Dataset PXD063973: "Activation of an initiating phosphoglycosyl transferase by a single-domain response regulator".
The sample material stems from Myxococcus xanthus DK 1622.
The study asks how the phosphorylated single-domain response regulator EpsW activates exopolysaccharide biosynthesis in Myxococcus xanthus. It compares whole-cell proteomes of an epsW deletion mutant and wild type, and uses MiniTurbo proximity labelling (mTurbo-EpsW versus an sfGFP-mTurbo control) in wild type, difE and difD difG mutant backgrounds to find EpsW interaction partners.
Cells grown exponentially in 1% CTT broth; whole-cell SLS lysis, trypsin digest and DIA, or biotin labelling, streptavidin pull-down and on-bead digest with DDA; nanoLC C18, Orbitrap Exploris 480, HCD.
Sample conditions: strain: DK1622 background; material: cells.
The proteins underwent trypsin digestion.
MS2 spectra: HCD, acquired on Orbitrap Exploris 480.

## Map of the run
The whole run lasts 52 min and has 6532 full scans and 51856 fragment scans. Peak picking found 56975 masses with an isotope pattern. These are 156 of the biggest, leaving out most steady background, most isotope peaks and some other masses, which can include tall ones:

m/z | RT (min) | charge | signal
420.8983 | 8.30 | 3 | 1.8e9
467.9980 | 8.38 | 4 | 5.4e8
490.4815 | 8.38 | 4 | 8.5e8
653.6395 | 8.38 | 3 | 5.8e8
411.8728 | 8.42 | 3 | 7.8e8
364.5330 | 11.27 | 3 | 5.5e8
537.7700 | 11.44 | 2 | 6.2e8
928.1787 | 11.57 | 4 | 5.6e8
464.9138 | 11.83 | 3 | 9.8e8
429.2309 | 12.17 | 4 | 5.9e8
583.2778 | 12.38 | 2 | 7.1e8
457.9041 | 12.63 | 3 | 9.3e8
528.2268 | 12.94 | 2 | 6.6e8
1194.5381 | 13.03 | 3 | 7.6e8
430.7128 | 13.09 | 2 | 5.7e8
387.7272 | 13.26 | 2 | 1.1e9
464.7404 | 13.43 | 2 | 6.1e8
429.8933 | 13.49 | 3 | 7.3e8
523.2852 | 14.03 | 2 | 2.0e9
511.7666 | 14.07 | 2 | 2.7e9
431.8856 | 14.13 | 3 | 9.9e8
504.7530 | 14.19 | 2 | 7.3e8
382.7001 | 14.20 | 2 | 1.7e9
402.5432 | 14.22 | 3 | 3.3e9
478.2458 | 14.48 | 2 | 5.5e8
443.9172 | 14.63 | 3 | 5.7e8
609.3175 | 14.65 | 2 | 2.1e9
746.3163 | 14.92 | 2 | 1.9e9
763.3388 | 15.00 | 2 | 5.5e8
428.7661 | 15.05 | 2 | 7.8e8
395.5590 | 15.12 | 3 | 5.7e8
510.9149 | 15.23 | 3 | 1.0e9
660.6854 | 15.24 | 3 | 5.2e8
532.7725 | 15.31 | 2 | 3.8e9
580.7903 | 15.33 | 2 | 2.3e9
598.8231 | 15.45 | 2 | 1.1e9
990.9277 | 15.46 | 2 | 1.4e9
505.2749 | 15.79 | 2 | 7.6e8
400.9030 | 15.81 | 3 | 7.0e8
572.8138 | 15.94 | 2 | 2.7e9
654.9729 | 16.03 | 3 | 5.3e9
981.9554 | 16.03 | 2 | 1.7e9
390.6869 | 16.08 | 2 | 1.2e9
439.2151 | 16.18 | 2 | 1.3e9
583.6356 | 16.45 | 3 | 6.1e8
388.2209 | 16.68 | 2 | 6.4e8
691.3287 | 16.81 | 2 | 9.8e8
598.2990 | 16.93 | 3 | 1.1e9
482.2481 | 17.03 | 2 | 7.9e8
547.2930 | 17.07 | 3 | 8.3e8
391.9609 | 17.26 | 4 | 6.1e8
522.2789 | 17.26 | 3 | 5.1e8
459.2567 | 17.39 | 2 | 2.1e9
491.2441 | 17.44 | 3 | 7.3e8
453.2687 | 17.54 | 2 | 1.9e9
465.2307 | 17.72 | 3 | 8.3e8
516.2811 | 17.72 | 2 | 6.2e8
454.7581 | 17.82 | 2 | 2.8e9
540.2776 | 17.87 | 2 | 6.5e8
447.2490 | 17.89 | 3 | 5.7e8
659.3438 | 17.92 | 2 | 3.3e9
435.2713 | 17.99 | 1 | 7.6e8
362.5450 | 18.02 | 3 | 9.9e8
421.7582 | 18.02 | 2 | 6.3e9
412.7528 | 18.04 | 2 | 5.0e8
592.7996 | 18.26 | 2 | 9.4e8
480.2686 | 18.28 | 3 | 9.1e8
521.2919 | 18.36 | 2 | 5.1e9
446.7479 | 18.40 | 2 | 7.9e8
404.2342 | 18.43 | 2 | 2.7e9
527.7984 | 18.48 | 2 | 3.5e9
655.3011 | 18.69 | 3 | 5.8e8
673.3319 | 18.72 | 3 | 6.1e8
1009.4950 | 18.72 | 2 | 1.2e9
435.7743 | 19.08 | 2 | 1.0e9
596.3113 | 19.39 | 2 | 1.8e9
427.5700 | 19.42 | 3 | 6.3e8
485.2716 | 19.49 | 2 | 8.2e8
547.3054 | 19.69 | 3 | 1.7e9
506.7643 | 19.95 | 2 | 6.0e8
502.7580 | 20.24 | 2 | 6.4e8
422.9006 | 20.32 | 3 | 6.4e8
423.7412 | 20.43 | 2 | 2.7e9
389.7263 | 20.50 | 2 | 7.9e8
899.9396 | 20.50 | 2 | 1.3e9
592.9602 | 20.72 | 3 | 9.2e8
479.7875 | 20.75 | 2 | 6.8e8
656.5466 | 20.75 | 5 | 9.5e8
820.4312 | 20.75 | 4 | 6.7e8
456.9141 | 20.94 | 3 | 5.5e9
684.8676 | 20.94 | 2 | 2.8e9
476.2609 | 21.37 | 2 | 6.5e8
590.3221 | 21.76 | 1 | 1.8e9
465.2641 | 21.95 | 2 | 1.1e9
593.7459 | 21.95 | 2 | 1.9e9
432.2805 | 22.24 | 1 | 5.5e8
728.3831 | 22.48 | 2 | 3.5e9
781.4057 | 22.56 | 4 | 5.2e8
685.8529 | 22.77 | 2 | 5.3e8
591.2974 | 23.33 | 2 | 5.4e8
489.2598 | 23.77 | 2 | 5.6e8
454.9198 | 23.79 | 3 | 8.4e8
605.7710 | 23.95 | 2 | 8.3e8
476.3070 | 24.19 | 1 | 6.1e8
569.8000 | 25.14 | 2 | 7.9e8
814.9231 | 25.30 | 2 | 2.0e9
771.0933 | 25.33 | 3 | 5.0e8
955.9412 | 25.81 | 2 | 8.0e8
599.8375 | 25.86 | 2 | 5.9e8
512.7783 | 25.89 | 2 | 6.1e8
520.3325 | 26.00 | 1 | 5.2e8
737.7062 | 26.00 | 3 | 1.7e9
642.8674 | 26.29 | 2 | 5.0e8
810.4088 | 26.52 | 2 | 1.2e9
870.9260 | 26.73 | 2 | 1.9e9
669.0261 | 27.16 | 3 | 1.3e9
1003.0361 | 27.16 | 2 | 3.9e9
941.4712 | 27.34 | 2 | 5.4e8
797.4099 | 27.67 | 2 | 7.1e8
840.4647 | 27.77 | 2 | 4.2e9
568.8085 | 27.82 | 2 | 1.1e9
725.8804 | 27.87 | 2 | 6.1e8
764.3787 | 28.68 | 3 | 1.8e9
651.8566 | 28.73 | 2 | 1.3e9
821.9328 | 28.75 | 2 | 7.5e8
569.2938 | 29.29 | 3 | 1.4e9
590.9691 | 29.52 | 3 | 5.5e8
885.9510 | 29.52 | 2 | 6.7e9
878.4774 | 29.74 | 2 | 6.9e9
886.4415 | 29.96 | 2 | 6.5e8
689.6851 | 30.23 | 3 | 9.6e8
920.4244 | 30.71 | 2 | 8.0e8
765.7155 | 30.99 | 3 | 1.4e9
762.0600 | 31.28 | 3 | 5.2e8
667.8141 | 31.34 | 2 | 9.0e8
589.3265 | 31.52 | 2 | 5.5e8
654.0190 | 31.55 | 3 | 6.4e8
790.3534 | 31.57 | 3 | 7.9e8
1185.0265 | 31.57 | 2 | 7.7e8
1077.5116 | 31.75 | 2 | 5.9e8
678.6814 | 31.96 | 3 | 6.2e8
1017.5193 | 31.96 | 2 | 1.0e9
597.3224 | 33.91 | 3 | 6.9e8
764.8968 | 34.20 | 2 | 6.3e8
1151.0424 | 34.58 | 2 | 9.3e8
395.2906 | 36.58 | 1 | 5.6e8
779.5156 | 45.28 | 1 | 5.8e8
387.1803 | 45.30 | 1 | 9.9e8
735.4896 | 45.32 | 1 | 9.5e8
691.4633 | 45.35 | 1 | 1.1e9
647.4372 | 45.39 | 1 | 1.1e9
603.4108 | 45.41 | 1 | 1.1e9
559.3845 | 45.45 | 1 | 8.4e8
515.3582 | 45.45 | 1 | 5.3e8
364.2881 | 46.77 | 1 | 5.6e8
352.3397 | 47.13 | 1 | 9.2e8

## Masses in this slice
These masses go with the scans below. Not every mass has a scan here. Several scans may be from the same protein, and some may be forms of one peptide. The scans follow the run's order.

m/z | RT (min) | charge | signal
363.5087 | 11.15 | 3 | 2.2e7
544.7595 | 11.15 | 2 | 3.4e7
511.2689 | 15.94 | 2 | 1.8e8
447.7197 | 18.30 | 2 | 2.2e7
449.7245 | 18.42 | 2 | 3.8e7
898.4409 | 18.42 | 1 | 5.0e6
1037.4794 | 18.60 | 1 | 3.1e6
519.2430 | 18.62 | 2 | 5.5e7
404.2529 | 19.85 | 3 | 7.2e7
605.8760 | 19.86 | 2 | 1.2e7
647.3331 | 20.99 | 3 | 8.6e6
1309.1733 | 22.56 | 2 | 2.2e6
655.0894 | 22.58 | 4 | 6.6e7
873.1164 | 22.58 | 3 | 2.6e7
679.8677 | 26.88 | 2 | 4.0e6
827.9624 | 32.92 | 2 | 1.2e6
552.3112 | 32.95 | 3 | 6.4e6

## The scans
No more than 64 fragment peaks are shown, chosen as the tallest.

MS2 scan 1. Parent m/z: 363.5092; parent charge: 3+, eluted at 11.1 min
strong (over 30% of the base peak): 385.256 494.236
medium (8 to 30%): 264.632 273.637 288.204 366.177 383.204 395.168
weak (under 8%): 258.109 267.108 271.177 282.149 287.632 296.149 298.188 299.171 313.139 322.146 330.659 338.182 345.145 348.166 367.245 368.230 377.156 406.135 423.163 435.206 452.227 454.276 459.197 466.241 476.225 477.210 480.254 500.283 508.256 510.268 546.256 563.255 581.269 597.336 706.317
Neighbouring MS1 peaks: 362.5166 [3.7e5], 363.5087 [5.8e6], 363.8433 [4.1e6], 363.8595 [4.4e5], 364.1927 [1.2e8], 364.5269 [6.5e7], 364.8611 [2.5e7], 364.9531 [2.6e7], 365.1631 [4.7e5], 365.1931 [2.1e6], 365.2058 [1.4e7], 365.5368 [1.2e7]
Assigned peaks: y2+ = 338.182; b4-H2O+ = 377.156; b4+ = 395.168; y3-NH3+ = 435.206; y3+ = 452.227; y8++ = 476.225; a5+ = 480.254; b5+ = 508.256; y4-H2O+ = 563.255; y4+ = 581.269
Candidate sequences: {"HAADLENYR": 0.90}
Source protein: Protein GrpE (grpE, P95333)
Probable co-eluting peptide: VHEQPDPLR (3+, m/z 364.19): y2+ = 288.204; b3+ = 366.177; y3+ = 385.256; b4+ = 494.236; y4+ = 500.283; y5+ = 597.336; b6+ = 706.317

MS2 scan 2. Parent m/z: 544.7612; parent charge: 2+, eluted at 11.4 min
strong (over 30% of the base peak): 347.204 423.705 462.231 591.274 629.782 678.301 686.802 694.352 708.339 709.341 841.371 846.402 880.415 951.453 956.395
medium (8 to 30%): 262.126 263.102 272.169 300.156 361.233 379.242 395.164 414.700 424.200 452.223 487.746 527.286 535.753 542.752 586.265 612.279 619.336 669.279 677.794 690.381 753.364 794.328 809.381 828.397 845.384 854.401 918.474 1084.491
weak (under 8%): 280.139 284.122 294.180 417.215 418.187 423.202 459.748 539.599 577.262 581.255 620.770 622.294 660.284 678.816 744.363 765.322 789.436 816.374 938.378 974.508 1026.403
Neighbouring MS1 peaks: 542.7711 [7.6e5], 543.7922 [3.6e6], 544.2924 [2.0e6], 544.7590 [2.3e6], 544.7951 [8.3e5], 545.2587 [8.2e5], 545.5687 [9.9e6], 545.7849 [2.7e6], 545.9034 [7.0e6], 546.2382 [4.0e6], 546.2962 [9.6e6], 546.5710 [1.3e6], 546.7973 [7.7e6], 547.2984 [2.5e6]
Assigned peaks: b3-H2O+ = 262.126; b3+ = 280.139; internal-ADL = 300.156; b4+ = 395.164; y3+ = 452.223; p-H2O++ = 535.753; y5+ = 694.352; y6+ = 809.381; y7+ = 880.415; y8+ = 951.453
Candidate sequences: {"HAADLENYR": 0.99}
Source protein: Protein GrpE (grpE, P95333)
Probable co-eluting peptide: DFNSSKDYSEDTAR (3+, m/z 545.57): b2+ = 263.102; y3+ = 347.204; y4+ = 462.231; y5+ = 591.274; y6+ = 678.301; b7+ = 794.328; y7+ = 841.371; y8+ = 956.395; y9+ = 1084.491

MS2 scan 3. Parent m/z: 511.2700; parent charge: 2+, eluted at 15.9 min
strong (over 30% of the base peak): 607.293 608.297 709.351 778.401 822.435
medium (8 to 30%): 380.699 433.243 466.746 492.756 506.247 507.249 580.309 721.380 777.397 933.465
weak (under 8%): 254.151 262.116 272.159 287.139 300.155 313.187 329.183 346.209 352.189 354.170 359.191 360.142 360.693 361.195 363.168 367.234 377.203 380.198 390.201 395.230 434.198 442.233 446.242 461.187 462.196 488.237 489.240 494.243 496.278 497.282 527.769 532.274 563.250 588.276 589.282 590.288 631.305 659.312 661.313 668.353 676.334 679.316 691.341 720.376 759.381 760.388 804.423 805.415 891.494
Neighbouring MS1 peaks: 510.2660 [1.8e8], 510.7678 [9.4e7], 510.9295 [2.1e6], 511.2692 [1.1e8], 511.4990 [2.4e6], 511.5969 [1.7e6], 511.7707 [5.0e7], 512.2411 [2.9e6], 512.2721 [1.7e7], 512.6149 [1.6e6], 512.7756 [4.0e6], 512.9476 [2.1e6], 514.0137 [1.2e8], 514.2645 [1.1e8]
Assigned peaks: b3+ = 313.187; y3-NH3+ = 329.183; y3+ = 346.209; internal-FSQ = 363.168; internal-LEF = 390.201; y4+ = 433.243; b4+ = 442.233; y8-H2O++ = 466.746; y5+ = 580.309; b6-NH3+ = 659.312; b6+ = 676.334; y6-H2O+ = 691.341; y6+ = 709.351; y7-H2O+ = 804.423; y7-NH3+ = 805.415; y7+ = 822.435; y8-NH3+ = 933.465
Candidate sequences: {"AQLEFSQAK": 0.99}
Source protein: Protein GrpE (grpE, P95333)
Probable co-eluting peptide: ELGLTEETK (2+, m/z 510.27): b3+ = 300.155; y3+ = 377.203; y4+ = 506.247; y5+ = 607.293; y6+ = 720.376; y7+ = 777.397

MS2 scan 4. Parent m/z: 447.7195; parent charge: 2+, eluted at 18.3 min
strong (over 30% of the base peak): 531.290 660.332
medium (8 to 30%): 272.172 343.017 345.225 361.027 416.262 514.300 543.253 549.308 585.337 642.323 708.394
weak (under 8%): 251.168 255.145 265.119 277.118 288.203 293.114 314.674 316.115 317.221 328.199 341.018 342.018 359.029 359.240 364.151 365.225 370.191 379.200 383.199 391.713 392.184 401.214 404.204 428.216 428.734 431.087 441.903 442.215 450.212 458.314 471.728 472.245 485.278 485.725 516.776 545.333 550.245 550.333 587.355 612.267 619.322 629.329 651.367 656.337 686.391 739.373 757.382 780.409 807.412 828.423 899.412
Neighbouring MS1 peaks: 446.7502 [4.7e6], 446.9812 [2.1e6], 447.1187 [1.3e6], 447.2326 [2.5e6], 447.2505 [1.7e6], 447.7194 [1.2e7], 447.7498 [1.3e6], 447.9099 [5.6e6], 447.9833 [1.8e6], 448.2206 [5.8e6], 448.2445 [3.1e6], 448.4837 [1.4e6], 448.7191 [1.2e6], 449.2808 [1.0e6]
Assigned peaks: internal-FE = 277.118; internal-EDA = 316.115; y3-NH3+ = 328.199; y3+ = 345.225; b3+ = 364.151; y7++ = 404.204; y4+ = 416.262; y5+ = 531.290; y6-H2O+ = 642.323; y6+ = 660.332
Candidate sequences: {"SFEDALGR": 0.99}
Source protein: Protein GrpE (grpE, P95333)
Probable co-eluting peptide: VRDGDLTALEPR (3+, m/z 447.91): y2+ = 272.172; y3+ = 401.214; y4+ = 514.300; b5+ = 543.253; y5+ = 585.337; b6+ = 656.337; b7+ = 757.382; b8+ = 828.423

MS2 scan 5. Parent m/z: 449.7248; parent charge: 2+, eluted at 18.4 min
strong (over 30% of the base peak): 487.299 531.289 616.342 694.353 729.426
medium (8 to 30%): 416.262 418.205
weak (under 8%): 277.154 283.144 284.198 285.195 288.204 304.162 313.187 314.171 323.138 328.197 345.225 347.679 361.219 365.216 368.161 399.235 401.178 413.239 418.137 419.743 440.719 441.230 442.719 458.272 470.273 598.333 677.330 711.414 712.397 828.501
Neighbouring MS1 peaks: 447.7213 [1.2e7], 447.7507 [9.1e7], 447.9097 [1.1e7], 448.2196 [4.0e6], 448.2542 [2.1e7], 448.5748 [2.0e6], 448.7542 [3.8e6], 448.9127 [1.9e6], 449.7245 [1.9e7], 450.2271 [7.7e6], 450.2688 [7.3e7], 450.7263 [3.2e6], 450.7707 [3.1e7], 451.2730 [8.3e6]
Assigned peaks: y2+ = 304.162; y5++ = 347.679; b3+ = 368.161; y3-NH3+ = 401.178; y3+ = 418.205; p-H2O++ = 440.719; y4+ = 531.289; y5-NH3+ = 677.330; y5+ = 694.353
Candidate sequences: {"GFYLNER": 0.98}
Source protein: Protein GrpE (grpE, P95333)
Probable co-eluting peptide: AVLEAAGIR (2+, m/z 450.27): b3+ = 284.198; y2+ = 288.204; y3+ = 345.225; b4+ = 413.239; y4+ = 416.262; y5+ = 487.299; y6+ = 616.342; y7+ = 729.426

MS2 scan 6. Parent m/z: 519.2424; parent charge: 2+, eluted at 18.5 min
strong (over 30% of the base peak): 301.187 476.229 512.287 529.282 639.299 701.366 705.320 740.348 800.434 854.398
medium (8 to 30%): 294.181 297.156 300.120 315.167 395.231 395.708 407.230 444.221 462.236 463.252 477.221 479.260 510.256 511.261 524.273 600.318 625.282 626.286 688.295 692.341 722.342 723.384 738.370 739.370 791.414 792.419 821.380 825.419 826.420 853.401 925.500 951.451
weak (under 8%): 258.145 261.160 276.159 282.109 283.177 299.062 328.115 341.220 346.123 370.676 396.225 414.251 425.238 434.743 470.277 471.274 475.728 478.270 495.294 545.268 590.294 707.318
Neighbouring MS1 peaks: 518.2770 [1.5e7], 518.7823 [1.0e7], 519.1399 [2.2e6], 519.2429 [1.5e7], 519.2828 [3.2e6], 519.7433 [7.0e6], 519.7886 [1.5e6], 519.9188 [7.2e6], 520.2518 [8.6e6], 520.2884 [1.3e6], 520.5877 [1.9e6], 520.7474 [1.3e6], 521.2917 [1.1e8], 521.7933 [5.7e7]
Assigned peaks: y2-H2O+ = 258.145; y2+ = 276.159; b3-H2O+ = 282.109; b3+ = 300.120; y8++ = 475.728; y4+ = 510.256; y5+ = 625.282; y6+ = 738.370; y7+ = 853.401
Candidate sequences: {"SPDLDSFEK": 0.90}
Source protein: Protein GrpE (grpE, P95333)

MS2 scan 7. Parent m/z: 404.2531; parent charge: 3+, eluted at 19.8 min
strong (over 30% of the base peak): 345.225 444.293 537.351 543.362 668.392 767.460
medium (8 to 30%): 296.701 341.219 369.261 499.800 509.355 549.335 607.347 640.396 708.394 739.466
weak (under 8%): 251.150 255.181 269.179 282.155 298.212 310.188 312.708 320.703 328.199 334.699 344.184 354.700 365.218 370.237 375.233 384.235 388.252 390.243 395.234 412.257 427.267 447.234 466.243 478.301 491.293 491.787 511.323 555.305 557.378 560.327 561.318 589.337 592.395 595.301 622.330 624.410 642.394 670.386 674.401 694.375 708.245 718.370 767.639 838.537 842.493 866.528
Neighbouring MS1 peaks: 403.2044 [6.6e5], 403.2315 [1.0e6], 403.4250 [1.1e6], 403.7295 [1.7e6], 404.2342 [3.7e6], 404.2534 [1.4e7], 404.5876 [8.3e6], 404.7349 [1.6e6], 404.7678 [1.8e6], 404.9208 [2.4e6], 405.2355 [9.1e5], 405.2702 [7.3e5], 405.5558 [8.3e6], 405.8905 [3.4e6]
Assigned peaks: b5++ = 269.179; internal-VVV = 298.212; y3-NH3+ = 328.199; b6++ = 334.699; y3+ = 345.225; b3+ = 369.261; b7++ = 384.235; y4-NH3+ = 427.267; y4+ = 444.293; y9++ = 499.800; a5+ = 509.355; b5+ = 537.351; y5+ = 543.362; y10++ = 549.335; a6+ = 640.396; b6+ = 668.392; y6+ = 674.401; a7+ = 739.466; b7+ = 767.460; a8+ = 838.537; y8+ = 842.493; b8+ = 866.528
Candidate sequences: {"LVRPAMVVVAR": 0.99}
Source protein: Protein GrpE (grpE, P95333)

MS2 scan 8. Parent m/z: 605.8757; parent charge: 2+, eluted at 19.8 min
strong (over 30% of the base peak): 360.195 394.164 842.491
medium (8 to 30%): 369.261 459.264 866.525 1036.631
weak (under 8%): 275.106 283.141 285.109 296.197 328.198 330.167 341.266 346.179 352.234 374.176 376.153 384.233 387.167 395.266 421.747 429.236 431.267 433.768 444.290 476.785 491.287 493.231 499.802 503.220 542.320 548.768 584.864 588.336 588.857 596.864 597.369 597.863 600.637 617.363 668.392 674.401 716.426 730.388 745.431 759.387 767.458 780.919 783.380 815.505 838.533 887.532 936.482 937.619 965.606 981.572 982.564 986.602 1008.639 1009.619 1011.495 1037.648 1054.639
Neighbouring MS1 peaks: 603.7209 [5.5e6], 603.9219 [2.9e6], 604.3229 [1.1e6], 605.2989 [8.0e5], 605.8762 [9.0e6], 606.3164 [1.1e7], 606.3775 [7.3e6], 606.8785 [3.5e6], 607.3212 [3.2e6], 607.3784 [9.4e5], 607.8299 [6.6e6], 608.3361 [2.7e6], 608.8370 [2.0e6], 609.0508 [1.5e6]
The same neutral mass as scan 7, at another charge and at about the same time. The peaks in common include that scan's b6+, b7+, b7++, b8+, y4+, y6+, y8+ and y9++.
Assigned peaks: y3-NH3+ = 328.198; a3+ = 341.266; b3-NH3+ = 352.234; b3+ = 369.261; b7++ = 384.233; y8++ = 421.747; b8++ = 433.768; y4+ = 444.290; y9-NH3++ = 491.287; y9++ = 499.802; p-H2O++ = 596.864; p-NH3++ = 597.369; b6+ = 668.392; y6+ = 674.401; y7+ = 745.431; b7+ = 767.458; a8+ = 838.533; y8+ = 842.491; b8+ = 866.525; b9+ = 965.606; y9-NH3+ = 981.572; a10+ = 1008.639; b10+ = 1036.631
Candidate sequences: {"LVRPAMVVVAR": 0.99}
Source protein: Protein GrpE (grpE, P95333)

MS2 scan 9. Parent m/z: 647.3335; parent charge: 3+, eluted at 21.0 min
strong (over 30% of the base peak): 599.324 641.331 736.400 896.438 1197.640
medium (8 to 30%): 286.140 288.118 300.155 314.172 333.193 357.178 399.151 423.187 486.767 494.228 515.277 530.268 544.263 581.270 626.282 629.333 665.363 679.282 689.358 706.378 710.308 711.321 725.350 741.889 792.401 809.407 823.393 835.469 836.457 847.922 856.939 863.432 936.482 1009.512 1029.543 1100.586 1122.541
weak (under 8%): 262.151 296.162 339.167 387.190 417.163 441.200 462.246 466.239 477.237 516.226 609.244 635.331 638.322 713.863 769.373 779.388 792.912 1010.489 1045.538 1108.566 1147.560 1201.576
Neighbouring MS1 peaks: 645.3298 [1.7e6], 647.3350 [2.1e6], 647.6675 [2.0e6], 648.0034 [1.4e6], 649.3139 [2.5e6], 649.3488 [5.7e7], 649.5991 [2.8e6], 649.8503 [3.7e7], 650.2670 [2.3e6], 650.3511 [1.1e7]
Assigned peaks: internal-ADV = 286.140; internal-TAD = 288.118; b3-H2O+ = 339.167; b3+ = 357.178; internal-TADV = 387.190; internal-ETAD = 417.163; b4-NH3+ = 441.200; internal-PAGHV = 462.246; y8++ = 486.767; y9++ = 515.277; b11-H2O++ = 544.263; y11++ = 599.324; b6-H2O+ = 626.282; b13++ = 638.322; p-H2O+++ = 641.331; y5+ = 665.363; y13++ = 706.378; b7-H2O+ = 725.350; y6+ = 736.400; y14++ = 741.889; y7+ = 835.469; y16-H2O++ = 847.922; y16++ = 856.939; y9+ = 1029.543; y10+ = 1100.586; y11+ = 1197.640
Candidate sequences: {"QVETADVPAGHVAYEVVR": 0.99}
Source protein: Protein GrpE (grpE, P95333)

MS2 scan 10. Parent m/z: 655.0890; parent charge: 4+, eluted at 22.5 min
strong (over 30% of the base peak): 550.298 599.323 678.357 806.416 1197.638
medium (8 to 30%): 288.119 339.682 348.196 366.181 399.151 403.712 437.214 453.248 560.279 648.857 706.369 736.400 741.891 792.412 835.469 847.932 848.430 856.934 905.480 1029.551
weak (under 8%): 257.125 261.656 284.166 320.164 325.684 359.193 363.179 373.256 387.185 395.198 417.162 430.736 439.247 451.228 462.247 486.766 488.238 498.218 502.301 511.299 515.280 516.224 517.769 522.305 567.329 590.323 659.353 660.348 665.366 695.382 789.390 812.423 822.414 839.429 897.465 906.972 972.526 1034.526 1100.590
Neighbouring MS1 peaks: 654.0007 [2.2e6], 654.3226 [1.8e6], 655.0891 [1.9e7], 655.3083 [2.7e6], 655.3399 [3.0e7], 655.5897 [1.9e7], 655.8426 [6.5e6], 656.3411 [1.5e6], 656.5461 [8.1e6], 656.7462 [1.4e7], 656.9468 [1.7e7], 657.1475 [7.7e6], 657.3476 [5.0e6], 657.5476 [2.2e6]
Against scan 9, the neutral mass is about 677.35 Da heavier. Recurring here: that scan's y9+, y9++, y10+, y11+, y11++, y13++, y14++ and y16++. Shifted by that mass: scan 9's b3+ to 1034.526 (b9+ here).
Assigned peaks: internal-QQ = 257.125; internal-TAD = 288.119; b6++ = 339.682; internal-PAGH = 363.179; b3+ = 366.181; y3+ = 373.256; internal-TADV = 387.185; b7-NH3++ = 395.198; b7++ = 403.712; internal-ETAD = 417.162; b4+ = 437.214; internal-HEAI = 451.228; b8++ = 453.248; internal-PAGHV = 462.247; y8++ = 486.766; y4+ = 502.301; y9++ = 515.280; b9++ = 517.769; a5+ = 522.305; b5+ = 550.298; y11-H2O++ = 590.323; y11++ = 599.323; y12++ = 648.857; b6-H2O+ = 660.348; y5+ = 665.366; b6+ = 678.357; y13++ = 706.369; y6+ = 736.400; y14++ = 741.891; b7-NH3+ = 789.390; y15++ = 792.412; b7+ = 806.416; y7+ = 835.469; y16-H2O++ = 847.932; y16-H2O++ isotope = 848.430; y16++ = 856.934; y17-H2O++ = 897.465; b8+ = 905.480; y8+ = 972.526; y9+ = 1029.551; b9+ = 1034.526; y10+ = 1100.590; y11+ = 1197.638
Candidate sequences: {"VHEAIQQVETADVPAGHVAYEVVR": 0.99}
Source protein: Protein GrpE (grpE, P95333)

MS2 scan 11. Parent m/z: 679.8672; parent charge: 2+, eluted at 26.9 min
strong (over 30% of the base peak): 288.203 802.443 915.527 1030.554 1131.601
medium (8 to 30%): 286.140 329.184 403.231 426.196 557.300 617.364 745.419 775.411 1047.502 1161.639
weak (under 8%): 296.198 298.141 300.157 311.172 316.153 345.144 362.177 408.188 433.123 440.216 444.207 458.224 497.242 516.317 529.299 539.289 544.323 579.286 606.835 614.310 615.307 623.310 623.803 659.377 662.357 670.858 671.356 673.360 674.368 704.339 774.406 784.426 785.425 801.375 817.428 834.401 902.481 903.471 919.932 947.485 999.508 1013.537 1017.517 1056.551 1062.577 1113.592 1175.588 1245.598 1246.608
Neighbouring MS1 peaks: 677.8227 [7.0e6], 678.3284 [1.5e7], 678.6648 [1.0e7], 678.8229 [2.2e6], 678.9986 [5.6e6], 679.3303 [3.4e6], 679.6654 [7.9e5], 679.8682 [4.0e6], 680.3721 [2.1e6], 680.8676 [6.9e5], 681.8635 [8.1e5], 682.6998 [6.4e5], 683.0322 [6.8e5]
Assigned peaks: y2+ = 288.203; internal-VTD-H2O = 298.141; b4-H2O+ = 311.172; internal-VTD = 316.153; b4+ = 329.184; y3+ = 403.231; b5-H2O+ = 426.196; b5+ = 444.207; internal-QTLD = 458.224; y4+ = 516.317; a6+ = 529.299; b6-H2O+ = 539.289; b6+ = 557.300; y11-H2O++ = 606.835; b7+ = 614.310; y5+ = 617.364; p-H2O++ = 670.858; p-NH3++ = 671.356; y6+ = 745.419; y7-H2O+ = 784.426; y7-NH3+ = 785.425; y7+ = 802.443; y8+ = 915.527; y9-NH3+ = 1013.537; y9+ = 1030.554; y10-H2O+ = 1113.592; y10+ = 1131.601
Candidate sequences: {"GAVTDLGQTLDLR": 0.99}
Source protein: Uncharacterized protein (MXAN_2719, Q1D8T7)
Probable co-eluting peptide: VADLFNEPMNQTEQQLR (3+, m/z 678.33): b3+ = 286.140; y4+ = 544.323; y5+ = 673.360; y6+ = 774.406

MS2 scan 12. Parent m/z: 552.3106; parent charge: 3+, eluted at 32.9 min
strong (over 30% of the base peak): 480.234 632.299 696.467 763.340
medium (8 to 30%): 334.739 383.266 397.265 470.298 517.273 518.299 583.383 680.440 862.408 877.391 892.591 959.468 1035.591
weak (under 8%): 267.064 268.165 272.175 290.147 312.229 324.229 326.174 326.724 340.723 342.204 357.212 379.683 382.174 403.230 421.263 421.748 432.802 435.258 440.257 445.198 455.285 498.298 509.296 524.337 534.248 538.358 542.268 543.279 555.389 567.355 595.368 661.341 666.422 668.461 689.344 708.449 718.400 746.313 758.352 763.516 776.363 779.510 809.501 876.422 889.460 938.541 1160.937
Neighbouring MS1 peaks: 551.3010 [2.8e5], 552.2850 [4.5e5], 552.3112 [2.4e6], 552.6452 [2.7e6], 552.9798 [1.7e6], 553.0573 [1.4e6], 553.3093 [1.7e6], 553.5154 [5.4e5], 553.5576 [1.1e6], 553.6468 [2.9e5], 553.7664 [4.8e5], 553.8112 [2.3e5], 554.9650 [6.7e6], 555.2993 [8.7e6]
Assigned peaks: y2+ = 290.147; internal-LLP = 324.229; internal-DLL = 342.204; internal-LKD = 357.212; y6++ = 382.174; b7++ = 397.265; y3+ = 403.230; b4+ = 470.298; y8++ = 480.234; y4+ = 517.273; a5+ = 555.389; b5+ = 583.383; y5+ = 632.299; b6+ = 696.467; y6-NH3+ = 746.313; y6+ = 763.340; y7+ = 862.408; b8+ = 892.591; y8+ = 959.468
Candidate sequences: {"LLKDLLPVMDNLDR": 0.99}
Source protein: Protein GrpE (grpE, P95333)
Probable co-eluting peptide: ARAENFSLATLPETLALVHR (4+, m/z 553.06): b5+ = 542.268; y5+ = 595.368; y6+ = 708.449; y7+ = 809.501; y8+ = 938.541; y9+ = 1035.591

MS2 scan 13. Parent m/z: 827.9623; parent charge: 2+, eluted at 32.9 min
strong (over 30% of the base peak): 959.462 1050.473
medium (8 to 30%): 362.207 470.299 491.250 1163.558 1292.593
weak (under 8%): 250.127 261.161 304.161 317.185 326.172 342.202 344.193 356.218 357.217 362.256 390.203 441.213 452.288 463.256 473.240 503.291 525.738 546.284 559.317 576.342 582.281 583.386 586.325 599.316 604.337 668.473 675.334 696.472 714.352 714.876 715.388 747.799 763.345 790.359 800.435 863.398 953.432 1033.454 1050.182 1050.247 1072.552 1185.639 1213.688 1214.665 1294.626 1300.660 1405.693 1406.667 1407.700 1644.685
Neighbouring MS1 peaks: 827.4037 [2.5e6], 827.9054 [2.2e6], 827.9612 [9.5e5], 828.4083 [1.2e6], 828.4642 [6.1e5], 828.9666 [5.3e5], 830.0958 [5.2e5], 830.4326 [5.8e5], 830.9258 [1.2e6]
Same neutral mass as scan 12, at another charge and at about the same time. Recurring here: scan 12's b4+, b5+, b6+, y6+ and y8+.
Assigned peaks: internal-DLL = 342.202; internal-LKD = 357.217; b4-H2O+ = 452.288; b4+ = 470.299; b5+ = 583.386; a6+ = 668.473; b6+ = 696.472; y12++ = 714.876; y6+ = 763.345; y8+ = 959.462; y9+ = 1072.552; y10+ = 1185.639; y11+ = 1300.660
Candidate sequences: {"LLKDLLPVMDNLDR": 0.90}
Source protein: Protein GrpE (grpE, P95333)
Probable co-eluting peptide: TFLEIPYDELEER (2+, m/z 827.40): y2+ = 304.161; b3+ = 362.207; b4+ = 491.250; b5+ = 604.337; y5+ = 675.334; y6+ = 790.359; y7+ = 953.432; y8+ = 1050.473; y9+ = 1163.558; y11+ = 1405.693

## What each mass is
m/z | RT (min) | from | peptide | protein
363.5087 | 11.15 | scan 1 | HAADLENYR | grpE
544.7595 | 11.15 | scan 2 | HAADLENYR | grpE
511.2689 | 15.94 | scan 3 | AQLEFSQAK | grpE
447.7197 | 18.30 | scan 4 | SFEDALGR | grpE
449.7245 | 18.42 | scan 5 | GFYLNER | grpE
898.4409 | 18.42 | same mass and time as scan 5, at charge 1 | GFYLNER | grpE
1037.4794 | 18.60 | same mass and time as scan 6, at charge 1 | SPDLDSFEK | grpE
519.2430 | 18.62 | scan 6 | SPDLDSFEK | grpE
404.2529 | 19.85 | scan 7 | LVRPAMVVVAR | grpE
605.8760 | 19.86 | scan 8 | LVRPAMVVVAR | grpE
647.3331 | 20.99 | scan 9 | QVETADVPAGHVAYEVVR | grpE
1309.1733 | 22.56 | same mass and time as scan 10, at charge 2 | VHEAIQQVETADVPAGHVAYEVVR | grpE
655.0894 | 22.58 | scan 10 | VHEAIQQVETADVPAGHVAYEVVR | grpE
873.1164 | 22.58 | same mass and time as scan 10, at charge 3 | VHEAIQQVETADVPAGHVAYEVVR | grpE
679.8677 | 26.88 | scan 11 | GAVTDLGQTLDLR | Uncharacterized protein (Q1D8T7)
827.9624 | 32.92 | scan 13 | LLKDLLPVMDNLDR | grpE
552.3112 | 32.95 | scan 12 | LLKDLLPVMDNLDR | grpE

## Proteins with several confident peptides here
- Scans 1, 2, 3, 4, 5, 6, 7, 8, 9, 10, 12 and 13: 9 peptides of Protein GrpE (grpE, P95333). These scans cover residues 53-61, 86-94, 112-125, 133-141, 149-156 and 173-214 of its 255 residues.